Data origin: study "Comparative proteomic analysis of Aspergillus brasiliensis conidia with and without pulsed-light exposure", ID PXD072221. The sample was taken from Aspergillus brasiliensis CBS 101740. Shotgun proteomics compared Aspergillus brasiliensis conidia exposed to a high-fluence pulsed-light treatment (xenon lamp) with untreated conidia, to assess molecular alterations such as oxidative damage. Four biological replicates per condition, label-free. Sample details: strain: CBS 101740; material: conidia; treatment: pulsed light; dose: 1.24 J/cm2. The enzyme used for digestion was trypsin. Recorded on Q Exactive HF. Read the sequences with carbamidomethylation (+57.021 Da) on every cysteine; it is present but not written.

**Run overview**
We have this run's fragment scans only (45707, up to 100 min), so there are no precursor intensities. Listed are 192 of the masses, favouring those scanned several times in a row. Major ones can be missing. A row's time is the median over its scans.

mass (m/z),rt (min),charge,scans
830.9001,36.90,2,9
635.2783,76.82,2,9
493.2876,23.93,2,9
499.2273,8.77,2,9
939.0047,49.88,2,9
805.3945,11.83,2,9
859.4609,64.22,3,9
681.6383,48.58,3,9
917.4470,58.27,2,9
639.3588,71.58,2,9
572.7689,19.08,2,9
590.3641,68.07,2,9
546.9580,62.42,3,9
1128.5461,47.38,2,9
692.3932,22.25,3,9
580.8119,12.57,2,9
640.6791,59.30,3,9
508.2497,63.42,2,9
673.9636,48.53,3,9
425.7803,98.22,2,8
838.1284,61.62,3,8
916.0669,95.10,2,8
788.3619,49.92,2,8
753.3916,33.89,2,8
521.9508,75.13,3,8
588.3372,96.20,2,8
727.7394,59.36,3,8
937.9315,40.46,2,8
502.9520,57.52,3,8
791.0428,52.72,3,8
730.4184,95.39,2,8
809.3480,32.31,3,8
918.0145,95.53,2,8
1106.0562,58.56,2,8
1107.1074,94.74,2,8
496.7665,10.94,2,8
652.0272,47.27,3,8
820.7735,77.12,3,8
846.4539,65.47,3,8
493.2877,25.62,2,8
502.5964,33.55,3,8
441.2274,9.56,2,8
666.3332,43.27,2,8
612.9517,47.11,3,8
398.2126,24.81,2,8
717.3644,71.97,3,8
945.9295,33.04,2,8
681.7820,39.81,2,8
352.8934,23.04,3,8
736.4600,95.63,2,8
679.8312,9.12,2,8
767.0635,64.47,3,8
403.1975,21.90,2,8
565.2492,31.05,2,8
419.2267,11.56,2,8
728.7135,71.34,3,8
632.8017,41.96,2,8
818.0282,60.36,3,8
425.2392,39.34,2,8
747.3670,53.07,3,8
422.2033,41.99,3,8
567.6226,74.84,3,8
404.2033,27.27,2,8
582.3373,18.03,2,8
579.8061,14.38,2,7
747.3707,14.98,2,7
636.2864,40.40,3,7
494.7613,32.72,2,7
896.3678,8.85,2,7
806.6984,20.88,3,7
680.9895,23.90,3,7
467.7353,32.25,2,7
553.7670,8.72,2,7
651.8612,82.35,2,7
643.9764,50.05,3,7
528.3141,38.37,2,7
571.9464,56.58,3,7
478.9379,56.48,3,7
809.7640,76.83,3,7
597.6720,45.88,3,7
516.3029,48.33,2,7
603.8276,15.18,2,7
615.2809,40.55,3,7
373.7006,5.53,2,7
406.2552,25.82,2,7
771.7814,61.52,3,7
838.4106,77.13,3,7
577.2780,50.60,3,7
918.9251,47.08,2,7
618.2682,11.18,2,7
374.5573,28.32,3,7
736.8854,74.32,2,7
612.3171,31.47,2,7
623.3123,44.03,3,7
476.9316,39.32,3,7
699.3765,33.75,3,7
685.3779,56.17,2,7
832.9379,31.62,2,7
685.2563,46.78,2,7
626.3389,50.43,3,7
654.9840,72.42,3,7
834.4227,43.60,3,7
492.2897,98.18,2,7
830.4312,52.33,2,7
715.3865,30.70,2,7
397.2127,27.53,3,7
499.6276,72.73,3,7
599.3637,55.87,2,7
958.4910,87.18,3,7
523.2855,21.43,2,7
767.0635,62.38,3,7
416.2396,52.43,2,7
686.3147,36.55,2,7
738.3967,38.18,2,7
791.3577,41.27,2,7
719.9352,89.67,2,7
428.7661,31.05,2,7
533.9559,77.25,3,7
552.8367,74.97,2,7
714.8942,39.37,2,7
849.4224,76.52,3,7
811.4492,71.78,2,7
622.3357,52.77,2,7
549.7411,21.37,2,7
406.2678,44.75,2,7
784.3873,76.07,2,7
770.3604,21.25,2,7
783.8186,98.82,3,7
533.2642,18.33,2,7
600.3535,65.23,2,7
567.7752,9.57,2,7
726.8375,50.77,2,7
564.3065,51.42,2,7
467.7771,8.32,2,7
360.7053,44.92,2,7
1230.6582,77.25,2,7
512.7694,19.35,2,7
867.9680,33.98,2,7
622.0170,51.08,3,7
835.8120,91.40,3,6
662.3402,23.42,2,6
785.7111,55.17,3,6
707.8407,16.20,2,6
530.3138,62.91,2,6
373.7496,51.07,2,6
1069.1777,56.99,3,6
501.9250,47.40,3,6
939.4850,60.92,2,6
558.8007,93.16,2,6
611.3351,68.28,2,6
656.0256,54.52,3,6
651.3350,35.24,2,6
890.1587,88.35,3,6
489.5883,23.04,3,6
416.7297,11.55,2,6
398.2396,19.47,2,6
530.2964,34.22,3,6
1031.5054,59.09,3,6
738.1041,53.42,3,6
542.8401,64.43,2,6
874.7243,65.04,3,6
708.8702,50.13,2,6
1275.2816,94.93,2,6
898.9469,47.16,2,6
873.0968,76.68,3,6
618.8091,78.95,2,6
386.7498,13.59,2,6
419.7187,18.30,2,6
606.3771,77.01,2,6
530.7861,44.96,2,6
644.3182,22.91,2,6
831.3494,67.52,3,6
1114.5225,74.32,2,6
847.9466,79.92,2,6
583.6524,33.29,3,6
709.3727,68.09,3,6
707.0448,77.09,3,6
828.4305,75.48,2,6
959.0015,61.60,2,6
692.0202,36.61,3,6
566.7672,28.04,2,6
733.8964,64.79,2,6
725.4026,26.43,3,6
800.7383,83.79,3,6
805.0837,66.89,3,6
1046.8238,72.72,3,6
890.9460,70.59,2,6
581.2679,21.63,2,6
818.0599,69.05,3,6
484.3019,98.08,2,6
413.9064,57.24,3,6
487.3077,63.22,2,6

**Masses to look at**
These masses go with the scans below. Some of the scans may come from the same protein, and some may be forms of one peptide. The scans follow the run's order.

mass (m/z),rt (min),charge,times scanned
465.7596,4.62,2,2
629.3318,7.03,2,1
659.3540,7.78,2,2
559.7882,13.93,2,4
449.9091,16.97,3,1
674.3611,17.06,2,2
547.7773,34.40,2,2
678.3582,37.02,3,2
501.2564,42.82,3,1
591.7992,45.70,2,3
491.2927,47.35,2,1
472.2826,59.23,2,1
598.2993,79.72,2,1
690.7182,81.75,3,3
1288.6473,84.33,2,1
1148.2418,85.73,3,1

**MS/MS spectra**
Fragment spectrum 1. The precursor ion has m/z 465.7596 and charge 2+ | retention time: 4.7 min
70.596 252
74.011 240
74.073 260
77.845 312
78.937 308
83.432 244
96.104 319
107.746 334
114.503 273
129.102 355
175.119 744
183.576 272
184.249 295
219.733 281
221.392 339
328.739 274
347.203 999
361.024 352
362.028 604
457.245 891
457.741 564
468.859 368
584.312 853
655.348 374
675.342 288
ID: RVNVDATR (confidence 0.65)
Source protein: RmlD-like substrate binding domain-containing protein (ASPBRDRAFT_38094, A0A1L9UW25), if the peptide is right
Fragment annotation:
y1 175.12
y3 347.20
prec-NH3^2 457.25
b5 584.31
b6 655.35
y6 675.34

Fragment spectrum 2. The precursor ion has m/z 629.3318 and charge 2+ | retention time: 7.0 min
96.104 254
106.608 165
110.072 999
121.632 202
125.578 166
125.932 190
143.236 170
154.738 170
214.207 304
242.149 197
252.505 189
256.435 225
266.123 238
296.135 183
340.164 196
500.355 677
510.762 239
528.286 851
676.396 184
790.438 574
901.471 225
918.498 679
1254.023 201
ID: TTHQNTISTVR (confidence 0.90)
Source protein: Actin-related protein 2/3 complex subunit (ASPBRDRAFT_128245, A0A1L9UGM6)
Fragment annotation:
Imm-H 110.07
HQ internal 266.12
b3 340.16
y9^2 528.29
y6 676.40
y7 790.44
y8-NH3 901.47
y8 918.50

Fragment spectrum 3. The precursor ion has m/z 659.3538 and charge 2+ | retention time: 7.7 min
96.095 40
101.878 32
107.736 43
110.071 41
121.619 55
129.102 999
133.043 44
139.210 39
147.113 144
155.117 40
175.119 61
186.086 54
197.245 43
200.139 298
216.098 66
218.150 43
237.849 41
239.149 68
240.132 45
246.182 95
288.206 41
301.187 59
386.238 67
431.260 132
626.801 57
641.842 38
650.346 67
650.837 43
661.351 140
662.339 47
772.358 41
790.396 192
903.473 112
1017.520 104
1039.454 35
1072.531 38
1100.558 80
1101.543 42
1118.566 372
ID: AKTNLETEGQVK (confidence 0.99)
Source protein: Dihydrolipoyl dehydrogenase (ASPBRDRAFT_195411, A0A1L9UMB4)
Fragment annotation:
y1-H2O 129.10
y1 147.11
GQ internal 186.09
b2 200.14
TN internal 216.10
y2 246.18
b3 301.19
y4 431.26
prec-H2O^2 650.35
prec-NH3^2 650.84
y6 661.35
y7 790.40
y8 903.47
y9 1017.52
b10 1072.53
y10-H2O 1100.56
y10-NH3 1101.54
y10 1118.57

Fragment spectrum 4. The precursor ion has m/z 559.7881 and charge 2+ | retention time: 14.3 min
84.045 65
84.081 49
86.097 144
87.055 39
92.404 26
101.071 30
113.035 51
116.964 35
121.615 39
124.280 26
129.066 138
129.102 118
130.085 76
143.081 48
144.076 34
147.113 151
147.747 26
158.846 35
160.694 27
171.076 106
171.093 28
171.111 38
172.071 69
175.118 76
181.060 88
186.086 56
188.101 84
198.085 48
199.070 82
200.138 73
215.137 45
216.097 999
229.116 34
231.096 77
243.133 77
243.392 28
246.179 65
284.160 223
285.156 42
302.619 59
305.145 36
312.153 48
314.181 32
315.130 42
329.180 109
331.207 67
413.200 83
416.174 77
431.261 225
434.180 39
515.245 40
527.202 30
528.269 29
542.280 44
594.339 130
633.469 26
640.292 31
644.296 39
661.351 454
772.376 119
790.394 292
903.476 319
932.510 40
Against scan 3, this peptide measures about 199.13 Da lighter. Shared peaks include that scan's y1, y2, y4, y6, y7 and y8.
ID: TNLETEGQVK (confidence 0.99)
Source protein: Dihydrolipoyl dehydrogenase (ASPBRDRAFT_195411, A0A1L9UMB4)
Fragment annotation:
Imm-E-H2O 84.05
Imm-K-NH3 84.08
Imm-L/I 86.10
Imm-N 87.06
Imm-Q 101.07
y1-H2O 129.10
y1-NH3 130.09
y1 147.11
GQ internal 186.09
a2 188.10
b2-H2O 198.09
b2-NH3 199.07
LE-CO internal 215.14
b2 216.10
ET internal 231.10
LE internal 243.13
y2 246.18
GQV internal 285.16
b3-NH3 312.15
EGQ internal 315.13
b3 329.18
TEGQ internal 416.17
y4 431.26
y6 661.35
y7-H2O 772.38
y7 790.39
y8 903.48

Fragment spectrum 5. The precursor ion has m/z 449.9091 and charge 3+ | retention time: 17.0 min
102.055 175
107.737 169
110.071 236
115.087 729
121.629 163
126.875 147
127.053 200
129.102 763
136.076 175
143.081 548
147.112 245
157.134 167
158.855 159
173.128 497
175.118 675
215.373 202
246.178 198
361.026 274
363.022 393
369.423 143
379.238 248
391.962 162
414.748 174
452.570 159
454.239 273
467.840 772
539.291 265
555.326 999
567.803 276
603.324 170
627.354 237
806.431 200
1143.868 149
ID: AAAGGLTGGHPPSVR (confidence 0.99)
Source protein: Uncharacterized protein (ASPBRDRAFT_207452, A0A1L9UKI8)
Fragment annotation:
Imm-H 110.07
a2 115.09
b2 143.08
y1 175.12
y9^2 454.24
y11^2 539.29
y5 555.33
y12^2 567.80
y13^2 603.32
y8 806.43

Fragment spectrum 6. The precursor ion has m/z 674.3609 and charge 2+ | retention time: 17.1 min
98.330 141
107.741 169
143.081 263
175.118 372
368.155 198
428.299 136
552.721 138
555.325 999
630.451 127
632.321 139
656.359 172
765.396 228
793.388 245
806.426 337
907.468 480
Same neutral mass as scan 5, in a different charge state and at about the same time. The peaks in common include that scan's b2, y1, y5 and y8.
ID: AAAGGLTGGHPPSVR (confidence 0.90)
Source protein: Uncharacterized protein (ASPBRDRAFT_207452, A0A1L9UKI8)
Fragment annotation:
b2 143.08
y1 175.12
y5 555.33
a10 765.40
b10 793.39
y8 806.43
y9 907.47

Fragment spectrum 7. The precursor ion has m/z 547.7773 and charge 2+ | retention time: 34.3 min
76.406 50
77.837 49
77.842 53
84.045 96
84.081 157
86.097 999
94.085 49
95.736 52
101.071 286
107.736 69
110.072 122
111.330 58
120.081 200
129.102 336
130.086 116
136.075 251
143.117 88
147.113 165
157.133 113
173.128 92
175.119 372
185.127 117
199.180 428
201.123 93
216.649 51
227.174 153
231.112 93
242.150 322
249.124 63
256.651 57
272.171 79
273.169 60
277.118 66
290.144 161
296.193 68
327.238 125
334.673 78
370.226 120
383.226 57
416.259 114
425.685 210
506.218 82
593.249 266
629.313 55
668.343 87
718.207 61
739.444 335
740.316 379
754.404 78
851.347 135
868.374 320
ID: ILQFSSEDR (confidence 0.99)
Source protein: RmlD-like substrate binding domain-containing protein (ASPBRDRAFT_38094, A0A1L9UW25)
Fragment annotation:
Imm-E-H2O 84.05
Imm-L/I 86.10
Imm-Q 101.07
Imm-F 120.08
y1 175.12
a2 199.18
b2 227.17
LQ internal 242.15
y2 290.14
a3 327.24
y7-H2O^2 425.69
y4 506.22
y5 593.25
y6 740.32
y7-NH3 851.35
y7 868.37

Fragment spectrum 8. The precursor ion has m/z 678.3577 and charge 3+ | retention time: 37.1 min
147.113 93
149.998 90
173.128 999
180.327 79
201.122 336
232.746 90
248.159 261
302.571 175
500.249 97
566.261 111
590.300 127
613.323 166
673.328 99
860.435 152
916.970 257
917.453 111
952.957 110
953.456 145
ID: SLLNNSHLYHQILHDTK (confidence 0.90)
Source protein: Dihydrolipoyl dehydrogenase (ASPBRDRAFT_195411, A0A1L9UMB4)
Fragment annotation:
y1 147.11
a2 173.13
b2 201.12
y2 248.16
y4 500.25
b10^2 590.30
y5 613.32
y14^2 860.44
y15^2 916.97

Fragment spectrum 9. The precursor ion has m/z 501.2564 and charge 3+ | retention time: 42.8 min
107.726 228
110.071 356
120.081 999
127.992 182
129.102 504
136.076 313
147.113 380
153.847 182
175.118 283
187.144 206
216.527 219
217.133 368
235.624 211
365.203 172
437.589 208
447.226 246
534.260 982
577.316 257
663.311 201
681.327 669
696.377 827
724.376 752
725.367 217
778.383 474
ID: YRVGTFPFSANSR (confidence 0.99)
Source protein: Dihydrolipoyl dehydrogenase (ASPBRDRAFT_195411, A0A1L9UMB4)
Fragment annotation:
Imm-F 120.08
Imm-Y 136.08
y1 175.12
y4 447.23
y5 534.26
b5 577.32
y6-H2O 663.31
y6 681.33
a6 696.38
b6 724.38
y7 778.38

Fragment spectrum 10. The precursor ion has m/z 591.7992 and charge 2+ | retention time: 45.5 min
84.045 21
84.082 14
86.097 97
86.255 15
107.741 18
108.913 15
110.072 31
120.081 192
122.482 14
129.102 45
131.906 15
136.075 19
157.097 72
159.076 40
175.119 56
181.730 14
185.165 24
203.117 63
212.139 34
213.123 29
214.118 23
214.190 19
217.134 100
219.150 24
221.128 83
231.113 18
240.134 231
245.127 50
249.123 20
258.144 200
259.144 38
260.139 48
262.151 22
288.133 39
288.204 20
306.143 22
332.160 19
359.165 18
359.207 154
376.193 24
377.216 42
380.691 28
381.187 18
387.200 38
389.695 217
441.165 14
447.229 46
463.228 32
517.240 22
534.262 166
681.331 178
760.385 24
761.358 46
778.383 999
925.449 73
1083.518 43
Relative to scan 9, the neutral mass is about 319.16 Da lighter. Recurring here: scan 9's y1, y4, y5, y6 and y7. Shifted by that mass: that scan's b5 to 258.14 (b3 here).
ID: VGTFPFSANSR (confidence 0.99)
Source protein: Dihydrolipoyl dehydrogenase (ASPBRDRAFT_195411, A0A1L9UMB4)
Fragment annotation:
Imm-F 120.08
a2 129.10
b2 157.10
GT internal 159.08
y1 175.12
FP-CO internal 217.13
TF-CO internal 221.13
TF-H2O internal 231.11
b3-H2O 240.13
FP internal 245.13
TF internal 249.12
b3 258.14
y2 262.15
GTF-H2O internal 288.13
GTF internal 306.14
y6-H2O^2 332.16
y3-NH3 359.17
y3 376.19
y7-H2O^2 380.69
b4-H2O 387.20
y7^2 389.70
y4 447.23
y8^2 463.23
y5-NH3 517.24
y5 534.26
y6 681.33
y7-NH3 761.36
y7 778.38
y8 925.45
y10 1083.52

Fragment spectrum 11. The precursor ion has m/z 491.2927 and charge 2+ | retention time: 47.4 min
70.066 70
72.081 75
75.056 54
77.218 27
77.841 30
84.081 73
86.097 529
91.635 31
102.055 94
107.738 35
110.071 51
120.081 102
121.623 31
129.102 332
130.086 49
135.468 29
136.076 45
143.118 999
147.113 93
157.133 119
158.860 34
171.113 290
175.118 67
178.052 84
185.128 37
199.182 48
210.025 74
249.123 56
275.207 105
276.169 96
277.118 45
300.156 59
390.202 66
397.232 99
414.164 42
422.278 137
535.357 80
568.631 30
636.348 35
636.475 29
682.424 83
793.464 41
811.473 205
ID: GIEFLFKK (confidence 0.99)
Source protein: Dihydrolipoyl dehydrogenase (ASPBRDRAFT_195411, A0A1L9UMB4)
Fragment annotation:
Imm-K-NH3 84.08
Imm-L/I 86.10
Imm-E 102.06
Imm-F 120.08
y1-H2O 129.10
y1-NH3 130.09
a2 143.12
y1 147.11
b2 171.11
EF-CO internal 249.12
y2 275.21
FK internal 276.17
EF internal 277.12
b3 300.16
IEF internal 390.20
y6-H2O^2 397.23
y3 422.28
y4 535.36
y5 682.42
y6-H2O 793.46
y6 811.47

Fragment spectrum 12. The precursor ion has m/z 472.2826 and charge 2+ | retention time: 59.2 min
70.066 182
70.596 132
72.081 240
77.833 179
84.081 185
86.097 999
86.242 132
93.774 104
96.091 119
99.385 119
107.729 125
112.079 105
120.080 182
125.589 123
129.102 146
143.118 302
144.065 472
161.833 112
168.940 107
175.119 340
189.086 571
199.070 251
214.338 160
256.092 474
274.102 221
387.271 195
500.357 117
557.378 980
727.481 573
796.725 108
ID: DTGLGIVLR (confidence 0.99)
Source protein: RmlD-like substrate binding domain-containing protein (ASPBRDRAFT_38094, A0A1L9UW25)
Fragment annotation:
Imm-V 72.08
Imm-L/I 86.10
y1 175.12
a2 189.09
b2-H2O 199.07
b3-H2O 256.09
b3 274.10
y3 387.27
y4 500.36
y5 557.38
y7 727.48

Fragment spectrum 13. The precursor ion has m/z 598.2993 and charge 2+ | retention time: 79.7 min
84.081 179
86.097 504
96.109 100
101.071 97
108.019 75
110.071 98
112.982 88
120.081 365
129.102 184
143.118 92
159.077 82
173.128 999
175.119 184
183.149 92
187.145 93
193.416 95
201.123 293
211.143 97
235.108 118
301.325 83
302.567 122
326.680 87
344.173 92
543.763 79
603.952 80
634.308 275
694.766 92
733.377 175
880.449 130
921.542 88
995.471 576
ID: TVDFVSWWR (confidence 0.99)
Source protein: RmlD-like substrate binding domain-containing protein (ASPBRDRAFT_38094, A0A1L9UW25)
Fragment annotation:
Imm-F 120.08
a2 173.13
y1 175.12
b2 201.12
y2-NH3 344.17
y4 634.31
y5 733.38
y6 880.45
y7 995.47

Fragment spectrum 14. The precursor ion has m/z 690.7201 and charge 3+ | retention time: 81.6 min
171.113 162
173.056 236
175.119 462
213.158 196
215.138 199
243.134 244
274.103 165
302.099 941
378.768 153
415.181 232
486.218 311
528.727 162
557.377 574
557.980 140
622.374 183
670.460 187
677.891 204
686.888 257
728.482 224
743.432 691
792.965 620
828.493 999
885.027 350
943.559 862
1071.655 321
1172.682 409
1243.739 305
ID: DGELAVLEATKDTGLGIVLR (confidence 0.99)
Source protein: RmlD-like substrate binding domain-containing protein (ASPBRDRAFT_38094, A0A1L9UW25)
Fragment annotation:
AV internal 171.11
b2 173.06
y1 175.12
VL internal 213.16
EL-CO internal 215.14
EL internal 243.13
a3 274.10
b3 302.10
b4 415.18
b5 486.22
y5 557.38
y12^2 622.37
y6 670.46
y13-H2O^2 677.89
y13^2 686.89
y14^2 743.43
y15^2 792.97
y16^2 828.49
y17^2 885.03
y9 943.56
y10 1071.66
y11 1172.68
y12 1243.74

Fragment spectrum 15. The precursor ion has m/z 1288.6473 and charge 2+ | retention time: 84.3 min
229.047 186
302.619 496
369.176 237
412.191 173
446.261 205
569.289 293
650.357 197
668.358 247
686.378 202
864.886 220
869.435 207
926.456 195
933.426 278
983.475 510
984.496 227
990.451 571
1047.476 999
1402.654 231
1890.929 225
ID: LGSEVTVVEFLNQIGGPGM[Oxidation]DADIAK (confidence 0.90)
Source protein: Dihydrolipoyl dehydrogenase (ASPBRDRAFT_195411, A0A1L9UMB4)
Fragment annotation:
b4-H2O 369.18
y4 446.26
b6-H2O 569.29
b7-H2O 668.36
b7 686.38
y9-CH4SO 869.44
y10-CH4SO 926.46
y9 933.43
y11-CH4SO 983.48
y10 990.45
y11 1047.48
y14 1402.65
y18 1890.93

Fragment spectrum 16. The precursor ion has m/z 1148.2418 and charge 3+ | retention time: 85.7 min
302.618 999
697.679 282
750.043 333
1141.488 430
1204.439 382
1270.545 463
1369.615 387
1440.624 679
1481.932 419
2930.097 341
ID: ILGVHIIGPN[Deamidated]AGEMIAEATLAVEYGASCEDIAR with an M+1 precursor (confidence 0.40); or ILGVHIIGPNAGEMIAEATLAVEYGASCEDIAR with an M+2 precursor (confidence 0.20)
Either deamidation, or the instrument picked a heavier isotope.
Source protein: Dihydrolipoyl dehydrogenase (ASPBRDRAFT_195411, A0A1L9UMB4), if the peptide is right
Fragment annotation (best match):
y10 1141.49
y11 1270.55
y12 1369.62
y13 1440.62

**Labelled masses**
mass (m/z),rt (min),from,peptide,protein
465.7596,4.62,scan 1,RVNVDATR (uncertain),"RmlD-like substrate binding domain-containing protein (A0A1L9UW25), if the peptide is right"
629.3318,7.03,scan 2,TTHQNTISTVR,Actin-related protein 2/3 complex subunit (A0A1L9UGM6)
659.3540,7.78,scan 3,AKTNLETEGQVK,Dihydrolipoyl dehydrogenase (A0A1L9UMB4)
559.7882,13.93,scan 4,TNLETEGQVK,Dihydrolipoyl dehydrogenase (A0A1L9UMB4)
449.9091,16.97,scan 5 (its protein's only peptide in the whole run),AAAGGLTGGHPPSVR,Uncharacterized protein (A0A1L9UKI8) (rests on one peptide)
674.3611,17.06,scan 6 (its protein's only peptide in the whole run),AAAGGLTGGHPPSVR,Uncharacterized protein (A0A1L9UKI8) (rests on one peptide)
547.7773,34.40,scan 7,ILQFSSEDR,RmlD-like substrate binding domain-containing protein (A0A1L9UW25)
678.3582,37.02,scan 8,SLLNNSHLYHQILHDTK,Dihydrolipoyl dehydrogenase (A0A1L9UMB4)
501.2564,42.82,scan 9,YRVGTFPFSANSR,Dihydrolipoyl dehydrogenase (A0A1L9UMB4)
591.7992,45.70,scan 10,VGTFPFSANSR,Dihydrolipoyl dehydrogenase (A0A1L9UMB4)
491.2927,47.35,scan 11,GIEFLFKK,Dihydrolipoyl dehydrogenase (A0A1L9UMB4)
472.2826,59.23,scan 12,DTGLGIVLR,RmlD-like substrate binding domain-containing protein (A0A1L9UW25)
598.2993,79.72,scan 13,TVDFVSWWR,RmlD-like substrate binding domain-containing protein (A0A1L9UW25)
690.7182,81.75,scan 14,DGELAVLEATKDTGLGIVLR,RmlD-like substrate binding domain-containing protein (A0A1L9UW25)
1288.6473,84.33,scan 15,LGSEVTVVEFLNQIGGPGM[Oxidation]DADIAK,Dihydrolipoyl dehydrogenase (A0A1L9UMB4)
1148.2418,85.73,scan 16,ILGVHIIGPN[Deamidated]AGEMIAEATLAVEYGASCEDIAR with an M+1 precursor (only a guess),"Dihydrolipoyl dehydrogenase (A0A1L9UMB4), if the peptide is right"

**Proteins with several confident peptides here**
- Scans 3, 4, 8, 9, 10, 11 and 15: 7 peptides of Dihydrolipoyl dehydrogenase (ASPBRDRAFT_195411, A0A1L9UMB4). These scans cover residues 98-114, 144-151, 242-266 and 422-446 of its 514 residues. Scan 16 may belong here too.
- Scans 7, 12, 13 and 14: 4 peptides of RmlD-like substrate binding domain-containing protein (ASPBRDRAFT_38094, A0A1L9UW25). These scans cover residues 152-171, 244-252 and 308-316 of its 324 residues. Scan 1 may belong here too.